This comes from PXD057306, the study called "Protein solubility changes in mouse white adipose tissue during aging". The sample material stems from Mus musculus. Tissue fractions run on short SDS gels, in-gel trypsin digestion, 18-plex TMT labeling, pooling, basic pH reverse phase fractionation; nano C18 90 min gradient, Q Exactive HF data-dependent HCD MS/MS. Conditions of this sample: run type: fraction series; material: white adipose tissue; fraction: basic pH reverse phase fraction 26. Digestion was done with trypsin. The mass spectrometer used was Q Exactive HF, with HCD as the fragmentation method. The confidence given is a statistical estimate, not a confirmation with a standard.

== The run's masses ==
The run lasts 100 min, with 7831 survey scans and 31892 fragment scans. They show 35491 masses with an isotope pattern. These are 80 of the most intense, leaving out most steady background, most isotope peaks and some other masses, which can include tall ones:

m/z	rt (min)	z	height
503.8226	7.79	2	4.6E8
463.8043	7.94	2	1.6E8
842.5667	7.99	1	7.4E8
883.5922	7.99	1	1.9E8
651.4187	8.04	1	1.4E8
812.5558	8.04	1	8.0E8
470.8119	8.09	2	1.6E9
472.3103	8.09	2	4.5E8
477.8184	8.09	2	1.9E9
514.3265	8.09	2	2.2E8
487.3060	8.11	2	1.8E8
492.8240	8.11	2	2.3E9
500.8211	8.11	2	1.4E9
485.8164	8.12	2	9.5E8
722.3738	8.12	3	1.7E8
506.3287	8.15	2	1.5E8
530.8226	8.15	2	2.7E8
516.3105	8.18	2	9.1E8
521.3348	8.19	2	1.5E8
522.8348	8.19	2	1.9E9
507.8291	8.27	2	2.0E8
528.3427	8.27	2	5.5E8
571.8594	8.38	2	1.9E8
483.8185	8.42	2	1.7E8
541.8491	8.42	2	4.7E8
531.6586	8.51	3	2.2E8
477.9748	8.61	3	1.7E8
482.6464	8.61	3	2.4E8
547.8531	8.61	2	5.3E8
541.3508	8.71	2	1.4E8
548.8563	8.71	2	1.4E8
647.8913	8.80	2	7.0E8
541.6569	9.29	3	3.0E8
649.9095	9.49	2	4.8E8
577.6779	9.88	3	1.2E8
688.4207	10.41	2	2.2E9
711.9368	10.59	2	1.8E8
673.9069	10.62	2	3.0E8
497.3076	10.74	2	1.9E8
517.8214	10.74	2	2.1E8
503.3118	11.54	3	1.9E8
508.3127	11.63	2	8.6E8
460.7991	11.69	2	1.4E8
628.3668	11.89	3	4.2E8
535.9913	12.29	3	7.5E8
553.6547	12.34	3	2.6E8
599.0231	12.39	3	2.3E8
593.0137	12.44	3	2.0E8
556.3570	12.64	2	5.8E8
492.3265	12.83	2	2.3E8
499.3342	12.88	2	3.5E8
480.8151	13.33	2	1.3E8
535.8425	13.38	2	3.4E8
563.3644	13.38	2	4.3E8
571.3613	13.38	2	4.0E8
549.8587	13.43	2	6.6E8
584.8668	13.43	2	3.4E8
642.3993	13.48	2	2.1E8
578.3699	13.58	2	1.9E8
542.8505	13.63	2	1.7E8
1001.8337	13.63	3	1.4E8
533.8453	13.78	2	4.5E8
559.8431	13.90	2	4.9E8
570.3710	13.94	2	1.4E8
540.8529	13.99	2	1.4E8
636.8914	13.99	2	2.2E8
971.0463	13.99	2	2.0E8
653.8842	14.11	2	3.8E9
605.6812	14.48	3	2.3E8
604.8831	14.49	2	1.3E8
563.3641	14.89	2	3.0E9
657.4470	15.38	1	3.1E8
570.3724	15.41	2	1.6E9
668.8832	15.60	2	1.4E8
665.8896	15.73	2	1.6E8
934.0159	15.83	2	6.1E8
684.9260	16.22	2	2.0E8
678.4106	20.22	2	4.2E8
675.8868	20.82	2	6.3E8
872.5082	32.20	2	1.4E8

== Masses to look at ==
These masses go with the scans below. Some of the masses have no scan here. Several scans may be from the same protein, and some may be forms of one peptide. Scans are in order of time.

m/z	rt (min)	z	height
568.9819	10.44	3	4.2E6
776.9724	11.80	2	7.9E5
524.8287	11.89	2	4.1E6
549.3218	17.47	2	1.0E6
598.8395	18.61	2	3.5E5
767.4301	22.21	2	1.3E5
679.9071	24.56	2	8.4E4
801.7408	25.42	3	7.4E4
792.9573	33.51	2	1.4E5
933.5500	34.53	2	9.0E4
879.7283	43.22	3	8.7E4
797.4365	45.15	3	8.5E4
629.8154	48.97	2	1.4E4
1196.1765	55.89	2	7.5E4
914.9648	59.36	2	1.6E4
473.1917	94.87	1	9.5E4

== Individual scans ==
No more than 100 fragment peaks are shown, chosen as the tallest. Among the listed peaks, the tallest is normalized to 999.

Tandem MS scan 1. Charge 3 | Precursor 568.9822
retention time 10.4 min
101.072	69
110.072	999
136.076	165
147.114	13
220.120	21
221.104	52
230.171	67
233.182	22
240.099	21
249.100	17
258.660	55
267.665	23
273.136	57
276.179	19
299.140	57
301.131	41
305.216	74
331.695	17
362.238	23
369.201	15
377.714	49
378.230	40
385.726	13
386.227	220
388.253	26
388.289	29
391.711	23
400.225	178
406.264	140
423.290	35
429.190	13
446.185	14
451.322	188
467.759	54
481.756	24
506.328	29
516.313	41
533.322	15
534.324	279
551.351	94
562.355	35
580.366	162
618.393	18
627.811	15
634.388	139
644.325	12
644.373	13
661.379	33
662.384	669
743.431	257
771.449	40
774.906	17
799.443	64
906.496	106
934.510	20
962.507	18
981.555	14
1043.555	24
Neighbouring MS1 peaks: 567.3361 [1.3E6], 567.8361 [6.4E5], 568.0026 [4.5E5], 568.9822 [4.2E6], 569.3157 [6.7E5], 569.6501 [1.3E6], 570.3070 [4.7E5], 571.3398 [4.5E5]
Fragment assignments:
451.322: y1
580.366: y2
743.431: y3
906.496: y4
1043.555: y5
406.264: b1
534.324: b2
662.384: b3
799.443: b4
400.225: b4++
962.507: b5
481.756: b5++
627.811: b7++
562.355: y2-H2O
516.313: b2-H2O
644.373: b3-H2O
391.711: b4-NH3++
506.328: a2
634.388: a3
771.449: a4
934.510: a5
273.136: HY-CO internal
301.131: HY internal
429.190: QHY internal
101.072: immonium Q
110.072: immonium H
136.076: immonium Y
305.216: whole tag
ID: [TMTpro]-TQQHYYEK[TMTpro] 0.99
From: Glycogen phosphorylase, muscle form (Pygm, Q9WUB3)

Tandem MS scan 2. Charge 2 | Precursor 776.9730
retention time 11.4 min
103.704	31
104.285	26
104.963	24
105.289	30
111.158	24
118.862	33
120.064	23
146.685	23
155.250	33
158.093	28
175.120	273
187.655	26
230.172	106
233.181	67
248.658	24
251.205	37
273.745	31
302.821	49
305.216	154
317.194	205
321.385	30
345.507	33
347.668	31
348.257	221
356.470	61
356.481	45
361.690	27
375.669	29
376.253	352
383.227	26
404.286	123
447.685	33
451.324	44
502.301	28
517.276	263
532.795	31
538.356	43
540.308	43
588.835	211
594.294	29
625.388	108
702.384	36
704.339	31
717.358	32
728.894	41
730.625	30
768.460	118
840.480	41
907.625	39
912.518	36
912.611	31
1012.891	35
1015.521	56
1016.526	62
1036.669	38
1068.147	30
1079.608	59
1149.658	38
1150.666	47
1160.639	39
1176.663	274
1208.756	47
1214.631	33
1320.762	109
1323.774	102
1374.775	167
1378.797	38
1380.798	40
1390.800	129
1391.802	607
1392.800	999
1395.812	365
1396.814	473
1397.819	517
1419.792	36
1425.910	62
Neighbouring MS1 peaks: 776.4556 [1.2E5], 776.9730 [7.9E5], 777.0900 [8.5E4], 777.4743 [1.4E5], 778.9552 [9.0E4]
Fragment assignments:
175.120: y1
317.194: y3
517.276: y5
717.358: y7
1149.658: y8
404.286: b1
907.625: b3
1036.669: b4
158.093: y1-NH3
768.460: parent-NH3++
305.216: whole tag
1150.666: y8 isotope
ID: [TMTpro]-VK[TMTpro]AEAEAAR 0.99
From: Plectin (Plec, Q9QXS1)

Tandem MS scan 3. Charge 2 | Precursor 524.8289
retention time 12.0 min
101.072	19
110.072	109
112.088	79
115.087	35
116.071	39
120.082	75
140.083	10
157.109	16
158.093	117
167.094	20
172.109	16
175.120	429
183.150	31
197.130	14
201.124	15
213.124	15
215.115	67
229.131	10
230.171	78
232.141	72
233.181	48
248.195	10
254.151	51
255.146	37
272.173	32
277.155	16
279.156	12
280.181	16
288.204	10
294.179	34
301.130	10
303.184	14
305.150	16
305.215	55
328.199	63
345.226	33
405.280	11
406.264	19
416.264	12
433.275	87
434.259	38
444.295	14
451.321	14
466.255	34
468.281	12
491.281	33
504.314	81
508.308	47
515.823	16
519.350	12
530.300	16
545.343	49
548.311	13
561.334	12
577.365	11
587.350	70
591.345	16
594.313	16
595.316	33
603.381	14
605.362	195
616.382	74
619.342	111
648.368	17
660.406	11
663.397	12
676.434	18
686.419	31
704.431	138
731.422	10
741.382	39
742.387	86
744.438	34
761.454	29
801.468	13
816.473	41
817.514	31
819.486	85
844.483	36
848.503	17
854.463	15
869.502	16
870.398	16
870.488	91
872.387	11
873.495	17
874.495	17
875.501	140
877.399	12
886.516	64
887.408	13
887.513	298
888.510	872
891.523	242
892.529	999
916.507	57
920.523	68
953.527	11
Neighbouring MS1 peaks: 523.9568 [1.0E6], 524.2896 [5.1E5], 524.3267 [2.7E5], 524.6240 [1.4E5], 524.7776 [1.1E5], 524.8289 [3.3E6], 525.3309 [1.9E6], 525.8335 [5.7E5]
Fragment assignments:
175.120: y1
232.141: y2
345.226: y3
444.295: y4
545.343: y5
616.382: y6
433.275: b1
504.314: b2
605.362: b3
704.431: b4
817.514: b5
157.109: y1-H2O
158.093: y1-NH3
215.115: y2-NH3
328.199: y3-NH3
587.350: b3-H2O
686.419: b4-H2O
405.280: a1
577.365: a3
676.434: a4
515.823: parent-H2O++
101.072: immonium Q
112.088: immonium R-NH3
305.215: whole tag
ID: [TMTpro]-QATVLGR 0.99
From: Carboxylesterase 5A (Ces5a, Q6AW46)

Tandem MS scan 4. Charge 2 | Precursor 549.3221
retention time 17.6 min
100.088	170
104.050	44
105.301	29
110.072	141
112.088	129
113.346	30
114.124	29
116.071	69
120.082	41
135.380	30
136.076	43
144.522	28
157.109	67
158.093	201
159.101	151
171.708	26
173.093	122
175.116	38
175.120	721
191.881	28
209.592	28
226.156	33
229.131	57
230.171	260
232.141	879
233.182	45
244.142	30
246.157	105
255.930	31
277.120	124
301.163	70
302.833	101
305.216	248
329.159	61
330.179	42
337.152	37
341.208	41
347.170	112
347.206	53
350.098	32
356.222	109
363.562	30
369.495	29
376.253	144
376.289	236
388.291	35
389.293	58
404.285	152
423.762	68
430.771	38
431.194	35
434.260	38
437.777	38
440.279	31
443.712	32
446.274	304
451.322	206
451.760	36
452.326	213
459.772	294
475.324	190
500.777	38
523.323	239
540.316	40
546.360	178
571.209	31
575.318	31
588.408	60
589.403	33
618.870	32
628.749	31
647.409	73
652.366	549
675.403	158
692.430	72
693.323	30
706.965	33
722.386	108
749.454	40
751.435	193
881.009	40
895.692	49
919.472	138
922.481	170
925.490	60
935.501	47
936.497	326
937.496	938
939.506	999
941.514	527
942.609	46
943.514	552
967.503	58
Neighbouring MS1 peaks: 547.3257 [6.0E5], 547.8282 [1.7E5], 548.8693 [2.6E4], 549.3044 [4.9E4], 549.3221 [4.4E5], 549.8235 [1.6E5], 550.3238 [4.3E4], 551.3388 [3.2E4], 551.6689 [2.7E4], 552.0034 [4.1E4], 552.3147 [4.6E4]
Fragment assignments:
175.120: y1
246.157: y2
347.206: y3
446.274: y4
575.318: y5
722.386: y6
376.253: b1
523.323: b2
652.366: b3
751.435: b4
157.109: y1-H2O
158.093: y1-NH3
229.131: y2-NH3
330.179: y3-NH3
540.316: parent-H2O++
112.088: immonium R-NH3
120.082: immonium F
305.216: whole tag
ID: [TMTpro]-AFEVTAR 0.98
From: Villin-1 (Vil1, Q62468)

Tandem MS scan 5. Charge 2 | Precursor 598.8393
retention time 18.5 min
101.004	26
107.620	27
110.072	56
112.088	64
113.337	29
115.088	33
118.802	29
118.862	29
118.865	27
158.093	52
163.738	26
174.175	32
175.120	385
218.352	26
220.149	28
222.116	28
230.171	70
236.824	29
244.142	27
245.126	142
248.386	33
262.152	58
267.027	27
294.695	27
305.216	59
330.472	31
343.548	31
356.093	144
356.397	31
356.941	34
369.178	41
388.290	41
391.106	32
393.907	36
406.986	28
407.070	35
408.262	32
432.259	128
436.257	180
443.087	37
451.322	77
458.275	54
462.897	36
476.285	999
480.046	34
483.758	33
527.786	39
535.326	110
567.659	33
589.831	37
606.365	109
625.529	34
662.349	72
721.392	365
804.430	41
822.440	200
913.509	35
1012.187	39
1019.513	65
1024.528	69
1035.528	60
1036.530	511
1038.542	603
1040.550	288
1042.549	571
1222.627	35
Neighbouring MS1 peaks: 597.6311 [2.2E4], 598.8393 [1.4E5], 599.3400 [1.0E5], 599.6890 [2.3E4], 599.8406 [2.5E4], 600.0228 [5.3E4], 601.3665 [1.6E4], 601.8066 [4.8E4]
Fragment assignments:
175.120: y1
262.152: y2
476.285: y4
662.349: y6
436.257: b1
535.326: b2
606.365: b3
721.392: b4
822.440: b5
158.093: y1-NH3
244.142: y2-H2O
245.126: y2-NH3
458.275: y4-H2O
804.430: b5-H2O
408.262: a1
589.831: parent-H2O++
112.088: immonium R-NH3
305.216: whole tag
ID: [TMTpro]-MVADTISR 0.99
From: Villin-1 (Vil1, Q62468)

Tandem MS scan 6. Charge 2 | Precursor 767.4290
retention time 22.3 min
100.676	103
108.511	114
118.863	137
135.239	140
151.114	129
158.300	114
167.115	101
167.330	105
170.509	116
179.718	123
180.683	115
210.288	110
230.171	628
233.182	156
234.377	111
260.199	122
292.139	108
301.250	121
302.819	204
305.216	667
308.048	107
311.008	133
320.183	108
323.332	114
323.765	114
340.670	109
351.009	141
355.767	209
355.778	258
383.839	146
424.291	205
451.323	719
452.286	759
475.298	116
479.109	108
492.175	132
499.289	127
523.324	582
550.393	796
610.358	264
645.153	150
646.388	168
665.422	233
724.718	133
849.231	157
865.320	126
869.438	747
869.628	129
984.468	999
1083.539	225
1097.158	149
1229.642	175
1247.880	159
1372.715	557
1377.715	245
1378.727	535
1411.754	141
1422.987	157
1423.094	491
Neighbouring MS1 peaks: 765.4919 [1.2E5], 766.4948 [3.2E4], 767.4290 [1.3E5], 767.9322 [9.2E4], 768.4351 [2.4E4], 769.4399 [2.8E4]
Fragment assignments:
451.323: y1
550.393: y2
665.422: y3
452.286: b1
523.324: b2
610.358: b3
869.438: b6
984.468: b7
1083.539: b8
424.291: a1
305.216: whole tag
ID: [TMTpro]-FASSGDDVK[TMTpro] 0.99
From: Protein NEDD1 (Nedd1, P33215)

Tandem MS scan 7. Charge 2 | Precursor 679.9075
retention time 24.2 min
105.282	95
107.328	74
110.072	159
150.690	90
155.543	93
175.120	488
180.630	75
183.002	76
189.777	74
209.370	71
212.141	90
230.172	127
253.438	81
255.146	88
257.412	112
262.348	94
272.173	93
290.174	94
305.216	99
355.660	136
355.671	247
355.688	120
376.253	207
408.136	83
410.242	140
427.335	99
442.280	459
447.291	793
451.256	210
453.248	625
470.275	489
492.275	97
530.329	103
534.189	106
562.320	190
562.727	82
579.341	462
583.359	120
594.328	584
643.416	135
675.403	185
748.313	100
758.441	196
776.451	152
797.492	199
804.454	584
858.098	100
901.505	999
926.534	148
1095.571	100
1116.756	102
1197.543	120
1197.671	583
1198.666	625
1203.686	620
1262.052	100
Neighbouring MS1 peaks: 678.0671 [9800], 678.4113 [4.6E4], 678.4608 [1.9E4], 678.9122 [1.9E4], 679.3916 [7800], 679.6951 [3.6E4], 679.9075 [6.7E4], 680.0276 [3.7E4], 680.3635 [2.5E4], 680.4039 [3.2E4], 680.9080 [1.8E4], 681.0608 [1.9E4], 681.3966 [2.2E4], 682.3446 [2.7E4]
Fragment assignments:
175.120: y1
470.275: y4
583.359: y5
797.492: y7
926.534: y8
562.320: b2
675.403: b3
776.451: b4
453.248: y4-NH3
758.441: b4-H2O
305.216: whole tag
ID: [TMTpro]-QEITLPPTR 0.95
From: Cell surface glycoprotein MUC18 (Mcam, Q8R2Y2)

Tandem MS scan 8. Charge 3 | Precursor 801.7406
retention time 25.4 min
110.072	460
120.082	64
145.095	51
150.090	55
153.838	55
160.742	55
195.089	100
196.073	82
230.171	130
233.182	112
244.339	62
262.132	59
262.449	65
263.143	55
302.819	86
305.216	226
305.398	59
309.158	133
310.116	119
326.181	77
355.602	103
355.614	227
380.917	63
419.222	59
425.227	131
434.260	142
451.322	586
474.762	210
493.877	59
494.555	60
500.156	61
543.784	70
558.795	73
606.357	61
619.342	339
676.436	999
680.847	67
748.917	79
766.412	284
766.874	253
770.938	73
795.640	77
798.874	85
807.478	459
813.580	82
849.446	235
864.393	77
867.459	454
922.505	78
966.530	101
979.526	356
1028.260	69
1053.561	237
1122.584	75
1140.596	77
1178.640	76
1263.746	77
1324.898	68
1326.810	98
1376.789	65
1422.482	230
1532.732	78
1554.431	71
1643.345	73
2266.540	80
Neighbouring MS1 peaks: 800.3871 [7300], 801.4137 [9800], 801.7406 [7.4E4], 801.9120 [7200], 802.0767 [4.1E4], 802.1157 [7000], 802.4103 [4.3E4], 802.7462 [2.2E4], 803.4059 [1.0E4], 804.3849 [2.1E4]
Fragment assignments:
451.322: y1
676.436: y3
807.478: y4
922.505: y5
979.526: y6
558.795: y7++
434.260: b1
619.342: b3
766.412: b4
867.459: b5
966.530: b6
1053.561: b7
1140.596: b8
798.874: b12++
864.393: b13++
849.446: b5-H2O
1122.584: b8-H2O
1532.732: b12-CH4SO
195.089: HG internal
310.116: HGD internal
110.072: immonium H
120.082: immonium F
305.216: whole tag
ID: [TMTpro]-EANFTVSSM[Oxidation]HGDMPQK[TMTpro] 0.99
From: Eukaryotic initiation factor 4A-III (Eif4a3, Q91VC3)

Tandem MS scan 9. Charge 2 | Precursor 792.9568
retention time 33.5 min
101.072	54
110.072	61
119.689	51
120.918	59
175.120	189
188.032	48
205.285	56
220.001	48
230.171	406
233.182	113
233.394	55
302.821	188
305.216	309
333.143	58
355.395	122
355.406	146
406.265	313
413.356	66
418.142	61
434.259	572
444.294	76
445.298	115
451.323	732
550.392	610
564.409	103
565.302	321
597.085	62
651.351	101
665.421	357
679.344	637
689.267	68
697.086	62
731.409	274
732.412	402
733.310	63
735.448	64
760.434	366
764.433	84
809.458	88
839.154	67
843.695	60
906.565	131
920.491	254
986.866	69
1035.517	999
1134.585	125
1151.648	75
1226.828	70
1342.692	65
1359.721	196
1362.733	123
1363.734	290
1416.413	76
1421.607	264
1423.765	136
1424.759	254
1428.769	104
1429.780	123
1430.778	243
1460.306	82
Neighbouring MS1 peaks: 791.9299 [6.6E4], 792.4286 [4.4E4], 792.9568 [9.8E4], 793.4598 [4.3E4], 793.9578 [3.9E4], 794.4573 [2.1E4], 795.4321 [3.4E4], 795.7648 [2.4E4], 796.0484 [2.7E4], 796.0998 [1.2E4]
Fragment assignments:
451.323: y1
550.392: y2
665.421: y3
906.565: y5
1151.648: y7
434.259: b1
565.302: b2
679.344: b3
920.491: b5
1035.517: b6
1134.585: b7
406.265: a1
651.351: a3
101.072: immonium Q
305.216: whole tag
ID: [TMTpro]-EMNLQDVK[TMTpro] 0.99
From: Exocyst complex component 4 (Exoc4, O35382)

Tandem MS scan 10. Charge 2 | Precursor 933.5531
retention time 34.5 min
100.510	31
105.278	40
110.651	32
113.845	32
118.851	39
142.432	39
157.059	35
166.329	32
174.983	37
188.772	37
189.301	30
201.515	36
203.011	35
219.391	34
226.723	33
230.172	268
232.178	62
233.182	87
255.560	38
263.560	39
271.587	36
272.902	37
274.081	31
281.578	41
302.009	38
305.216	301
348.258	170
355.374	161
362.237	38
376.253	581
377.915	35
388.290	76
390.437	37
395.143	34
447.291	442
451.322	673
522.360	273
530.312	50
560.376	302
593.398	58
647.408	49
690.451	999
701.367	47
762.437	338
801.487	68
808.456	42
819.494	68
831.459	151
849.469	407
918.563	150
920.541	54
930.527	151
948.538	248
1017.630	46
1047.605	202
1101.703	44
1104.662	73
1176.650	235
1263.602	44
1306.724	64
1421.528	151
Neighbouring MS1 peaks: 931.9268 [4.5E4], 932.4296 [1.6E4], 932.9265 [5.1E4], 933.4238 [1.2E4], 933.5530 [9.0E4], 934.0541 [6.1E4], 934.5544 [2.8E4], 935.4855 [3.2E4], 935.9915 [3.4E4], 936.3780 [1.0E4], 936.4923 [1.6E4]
Fragment assignments:
451.322: y1
522.360: y2
593.398: y3
690.451: y4
819.494: y5
918.563: y6
1017.630: y7
1104.662: y8
1306.724: y10
376.253: b1
447.291: b2
560.376: b3
647.408: b4
762.437: b5
849.469: b6
948.538: b7
1047.605: b8
1176.650: b9
801.487: y5-H2O
831.459: b6-H2O
930.527: b7-H2O
348.258: a1
920.541: a7
305.216: whole tag
ID: [TMTpro]-AAISDSVVEPAAK[TMTpro] 0.99
From: Villin-1 (Vil1, Q62468)

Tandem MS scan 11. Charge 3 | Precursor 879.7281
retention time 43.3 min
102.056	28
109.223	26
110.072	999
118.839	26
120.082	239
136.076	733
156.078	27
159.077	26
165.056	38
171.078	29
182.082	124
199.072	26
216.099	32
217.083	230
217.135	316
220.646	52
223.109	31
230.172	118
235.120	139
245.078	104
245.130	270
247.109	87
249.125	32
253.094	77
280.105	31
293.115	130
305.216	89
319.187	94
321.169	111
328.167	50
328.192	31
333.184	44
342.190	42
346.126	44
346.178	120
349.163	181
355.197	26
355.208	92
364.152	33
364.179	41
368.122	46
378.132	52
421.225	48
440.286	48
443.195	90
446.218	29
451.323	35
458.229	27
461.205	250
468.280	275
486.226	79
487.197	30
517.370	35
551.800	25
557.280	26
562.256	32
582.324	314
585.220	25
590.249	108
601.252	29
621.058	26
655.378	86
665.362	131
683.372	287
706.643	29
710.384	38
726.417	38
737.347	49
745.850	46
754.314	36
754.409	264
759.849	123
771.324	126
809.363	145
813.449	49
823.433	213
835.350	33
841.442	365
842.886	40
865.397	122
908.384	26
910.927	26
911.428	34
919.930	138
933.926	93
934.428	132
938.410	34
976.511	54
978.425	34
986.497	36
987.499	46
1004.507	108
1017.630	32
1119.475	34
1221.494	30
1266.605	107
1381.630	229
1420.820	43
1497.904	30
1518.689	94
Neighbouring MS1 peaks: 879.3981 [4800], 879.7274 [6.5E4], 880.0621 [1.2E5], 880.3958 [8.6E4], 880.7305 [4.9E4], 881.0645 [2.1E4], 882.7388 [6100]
Fragment assignments:
182.082: y1
771.324: y6
908.384: y7
1119.475: y9
468.280: b1
582.324: b2
683.372: b3
754.409: b4
841.442: b5
1004.507: b6
1266.605: b8
1381.630: b9
1518.689: b10
759.849: b10++
865.397: b12++
933.926: b13++
293.115: y2-H2O
665.362: b3-H2O
823.433: b5-H2O
986.497: b6-H2O
440.286: a1
655.378: a3
726.417: a4
813.449: a5
976.511: a6
159.077: AS internal
199.072: TD-H2O internal
216.099: NT internal
217.083: TD internal
217.135: PF-CO internal
235.120: HP internal
245.078: DE internal
245.130: PF internal
249.125: FT internal
253.094: DH internal
328.167: PFT-H2O internal
346.126: TDE internal
346.178: PFT internal
349.163: HPN internal
364.152: FTD internal
368.122: DDH internal
378.132: FDD internal
446.218: PNHP internal
461.205: PFTD internal
486.226: HPNH internal
590.249: PFTDE internal
102.056: immonium E
110.072: immonium H
120.082: immonium F
136.076: immonium Y
305.216: whole tag
934.428: b13++ isotope
ID: [TMTpro]-YNTASYFDDHPNHPFTDEY 0.99
From: 3-alpha-hydroxysteroid dehydrogenase type 1 (Akr1c14, Q91WT7)

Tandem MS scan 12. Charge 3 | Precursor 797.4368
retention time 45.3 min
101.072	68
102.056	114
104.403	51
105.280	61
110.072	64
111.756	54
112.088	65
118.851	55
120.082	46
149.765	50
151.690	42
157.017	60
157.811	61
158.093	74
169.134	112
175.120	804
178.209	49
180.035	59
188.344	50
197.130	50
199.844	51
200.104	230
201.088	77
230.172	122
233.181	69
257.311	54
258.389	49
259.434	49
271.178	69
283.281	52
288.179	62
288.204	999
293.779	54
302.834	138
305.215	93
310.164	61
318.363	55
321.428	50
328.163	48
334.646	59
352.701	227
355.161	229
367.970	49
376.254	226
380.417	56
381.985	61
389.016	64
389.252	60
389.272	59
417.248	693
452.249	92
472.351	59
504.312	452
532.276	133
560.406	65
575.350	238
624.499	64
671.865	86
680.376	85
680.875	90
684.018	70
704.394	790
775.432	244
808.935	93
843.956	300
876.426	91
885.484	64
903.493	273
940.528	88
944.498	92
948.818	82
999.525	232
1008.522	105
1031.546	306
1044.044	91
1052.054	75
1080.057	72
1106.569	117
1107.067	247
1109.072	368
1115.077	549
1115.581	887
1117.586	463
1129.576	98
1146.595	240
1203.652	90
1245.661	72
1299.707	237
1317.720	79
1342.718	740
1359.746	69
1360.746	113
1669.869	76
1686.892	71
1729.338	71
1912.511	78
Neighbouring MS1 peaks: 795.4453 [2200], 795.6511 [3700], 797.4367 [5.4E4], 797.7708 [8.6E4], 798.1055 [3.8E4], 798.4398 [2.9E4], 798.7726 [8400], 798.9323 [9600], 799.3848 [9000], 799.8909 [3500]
Fragment assignments:
175.120: y1
288.204: y2
417.248: y3
532.276: y4
1359.746: y11
680.376: y11++
1686.892: y14
843.956: y14++
376.254: b1
504.312: b2
575.350: b3
704.394: b4
775.432: b5
903.493: b6
1031.546: b7
1052.054: b16++
158.093: y1-NH3
271.178: y2-NH3
999.525: y8-NH3
1146.595: y9-NH3
1245.661: y10-NH3
1342.718: y11-NH3
671.865: y11-NH3++
1669.869: y14-NH3
885.484: b6-H2O
169.134: PV-CO internal
197.130: PV internal
200.104: QA internal
201.088: AE internal
328.163: AQQ internal
101.072: immonium Q
102.056: immonium E
112.088: immonium R-NH3
120.082: immonium F
305.215: whole tag
680.875: y11++ isotope
1360.746: y11 isotope
ID: [TMTpro]-AQAEAQQPVFNTLRDELR 0.99
From: Plectin (Plec, Q9QXS1)

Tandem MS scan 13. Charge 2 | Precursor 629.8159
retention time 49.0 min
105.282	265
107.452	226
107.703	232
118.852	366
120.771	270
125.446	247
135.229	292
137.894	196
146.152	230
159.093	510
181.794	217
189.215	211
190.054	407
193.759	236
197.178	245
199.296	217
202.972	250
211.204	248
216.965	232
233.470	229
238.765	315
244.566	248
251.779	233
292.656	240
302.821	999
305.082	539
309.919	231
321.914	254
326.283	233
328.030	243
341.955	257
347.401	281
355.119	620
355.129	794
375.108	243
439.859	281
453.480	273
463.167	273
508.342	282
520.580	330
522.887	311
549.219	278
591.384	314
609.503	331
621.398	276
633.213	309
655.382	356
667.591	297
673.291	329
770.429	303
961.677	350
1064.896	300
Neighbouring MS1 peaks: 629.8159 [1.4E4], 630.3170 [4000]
Fragment assignments:
508.342: y2
655.382: y3
190.054: b1
305.082: b2
463.167: a3
159.093: immonium W
ID: [Acetyl]-M[Oxidation]DWLM[Oxidation]GK[TMTpro] 0.90
From: MOB kinase activator 2 (Mob2, Q8VI63)

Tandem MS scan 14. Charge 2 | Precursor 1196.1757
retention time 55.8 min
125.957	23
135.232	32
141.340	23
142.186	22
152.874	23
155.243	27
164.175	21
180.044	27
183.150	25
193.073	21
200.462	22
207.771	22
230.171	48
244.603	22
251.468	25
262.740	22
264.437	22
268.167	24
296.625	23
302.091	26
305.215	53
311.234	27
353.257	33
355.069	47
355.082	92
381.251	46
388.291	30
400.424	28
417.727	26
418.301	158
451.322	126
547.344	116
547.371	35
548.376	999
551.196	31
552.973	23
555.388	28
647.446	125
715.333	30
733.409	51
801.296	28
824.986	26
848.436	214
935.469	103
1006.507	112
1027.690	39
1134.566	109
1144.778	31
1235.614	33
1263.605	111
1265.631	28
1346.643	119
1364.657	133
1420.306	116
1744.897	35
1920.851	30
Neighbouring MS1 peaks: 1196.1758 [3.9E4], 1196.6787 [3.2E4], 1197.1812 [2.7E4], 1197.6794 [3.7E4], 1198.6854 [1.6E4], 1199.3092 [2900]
Fragment assignments:
451.322: y1
548.376: y2
647.446: y3
1027.690: y7
418.301: b1
547.344: b2
733.409: b4
848.436: b5
935.469: b6
1006.507: b7
1134.566: b8
1263.605: b9
1364.657: b10
1744.897: b14
1346.643: b10-H2O
1235.614: a9
268.167: PIG internal
381.251: PIGL internal
305.215: whole tag
ID: [TMTpro]-LEGEDSAQETPIGLVPK[TMTpro] 0.99
From: Phosphoenolpyruvate carboxykinase [GTP], mitochondrial (Pck2, Q8BH04)

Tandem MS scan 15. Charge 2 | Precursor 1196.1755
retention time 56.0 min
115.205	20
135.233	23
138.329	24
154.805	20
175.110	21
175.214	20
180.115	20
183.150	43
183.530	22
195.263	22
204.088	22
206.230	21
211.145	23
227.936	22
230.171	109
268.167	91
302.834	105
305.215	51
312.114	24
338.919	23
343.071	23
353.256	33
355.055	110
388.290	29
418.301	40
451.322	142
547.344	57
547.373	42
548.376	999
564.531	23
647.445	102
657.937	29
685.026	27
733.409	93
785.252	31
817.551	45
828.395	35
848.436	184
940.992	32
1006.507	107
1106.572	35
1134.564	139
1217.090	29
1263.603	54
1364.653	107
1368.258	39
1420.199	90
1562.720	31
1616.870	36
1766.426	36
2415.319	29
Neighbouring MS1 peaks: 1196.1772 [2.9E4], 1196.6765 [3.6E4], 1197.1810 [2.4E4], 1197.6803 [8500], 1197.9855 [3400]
Same precursor as scan 14 and at about the same time. Shared peaks include that scan's b5, b7, b8, b9, b10, y1, y2 and y3.
Fragment assignments:
451.322: y1
548.376: y2
647.445: y3
817.551: y5
418.301: b1
547.344: b2
733.409: b4
848.436: b5
1006.507: b7
1134.564: b8
1263.603: b9
1364.653: b10
1106.572: a8
183.150: PI-CO internal
211.145: PI internal
268.167: PIG internal
305.215: whole tag
ID: [TMTpro]-LEGEDSAQETPIGLVPK[TMTpro] 0.99
From: Phosphoenolpyruvate carboxykinase [GTP], mitochondrial (Pck2, Q8BH04)

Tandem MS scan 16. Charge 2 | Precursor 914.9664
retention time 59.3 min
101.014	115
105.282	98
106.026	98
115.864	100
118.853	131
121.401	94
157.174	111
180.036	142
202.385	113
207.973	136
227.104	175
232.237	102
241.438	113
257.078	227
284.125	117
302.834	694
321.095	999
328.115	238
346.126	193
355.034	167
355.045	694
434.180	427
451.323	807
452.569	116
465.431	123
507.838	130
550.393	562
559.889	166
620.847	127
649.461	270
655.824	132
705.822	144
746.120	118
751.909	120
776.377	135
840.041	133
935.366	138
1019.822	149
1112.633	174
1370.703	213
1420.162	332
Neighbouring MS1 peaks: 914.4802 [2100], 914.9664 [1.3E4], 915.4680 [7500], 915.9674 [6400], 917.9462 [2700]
Fragment assignments:
451.323: y1
550.393: y2
649.461: y3
1112.633: y8
321.095: b2
434.180: b3
284.125: GPE internal
ID: [Acetyl]-MM[Oxidation]LGPEGGEGYVVK[TMTpro] 0.65; else [Acetyl]-M[Oxidation]MLGPEGGEGYVVK[TMTpro] 0.25
The fragments leave the site open.
From: Heterogeneous nuclear ribonucleoprotein F (Hnrnpf, Q9Z2X1)

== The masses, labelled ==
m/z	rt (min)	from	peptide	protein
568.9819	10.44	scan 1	[TMTpro]-TQQHYYEK[TMTpro]	Pygm
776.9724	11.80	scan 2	[TMTpro]-VK[TMTpro]AEAEAAR	Plec
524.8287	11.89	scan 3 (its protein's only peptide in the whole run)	[TMTpro]-QATVLGR	Ces5a (rests on one peptide)
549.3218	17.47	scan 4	[TMTpro]-AFEVTAR	Vil1
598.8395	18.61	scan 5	[TMTpro]-MVADTISR	Vil1
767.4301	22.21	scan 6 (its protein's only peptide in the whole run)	[TMTpro]-FASSGDDVK[TMTpro]	Nedd1 (rests on one peptide)
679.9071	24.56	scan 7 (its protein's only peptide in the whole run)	[TMTpro]-QEITLPPTR	Mcam (rests on one peptide)
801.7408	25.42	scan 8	[TMTpro]-EANFTVSSM[Oxidation]HGDMPQK[TMTpro]	Eif4a3
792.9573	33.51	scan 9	[TMTpro]-EMNLQDVK[TMTpro]	Exoc4
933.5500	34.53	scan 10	[TMTpro]-AAISDSVVEPAAK[TMTpro]	Vil1
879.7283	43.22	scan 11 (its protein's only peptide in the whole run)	[TMTpro]-YNTASYFDDHPNHPFTDEY	Akr1c14 (rests on one peptide)
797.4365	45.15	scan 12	[TMTpro]-AQAEAQQPVFNTLRDELR	Plec
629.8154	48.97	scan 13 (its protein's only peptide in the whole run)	[Acetyl]-M[Oxidation]DWLM[Oxidation]GK[TMTpro]	Mob2 (rests on one peptide)
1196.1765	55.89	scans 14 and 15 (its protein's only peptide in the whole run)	[TMTpro]-LEGEDSAQETPIGLVPK[TMTpro]	Pck2 (rests on one peptide)
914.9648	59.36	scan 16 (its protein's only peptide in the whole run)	[Acetyl]-MM[Oxidation]LGPEGGEGYVVK[TMTpro] (site uncertain)	Hnrnpf (rests on one peptide)
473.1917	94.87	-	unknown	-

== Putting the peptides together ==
- Scans 2 and 12: 2 peptides of Plectin (Plec, Q9QXS1). These scans cover residues 1282-1299 and 1666-1674 of its 4691 residues.
- Scans 4, 5 and 10: 3 peptides of Villin-1 (Vil1, Q62468). These scans cover residues 238-250, 530-536 and 572-579 of its 827 residues.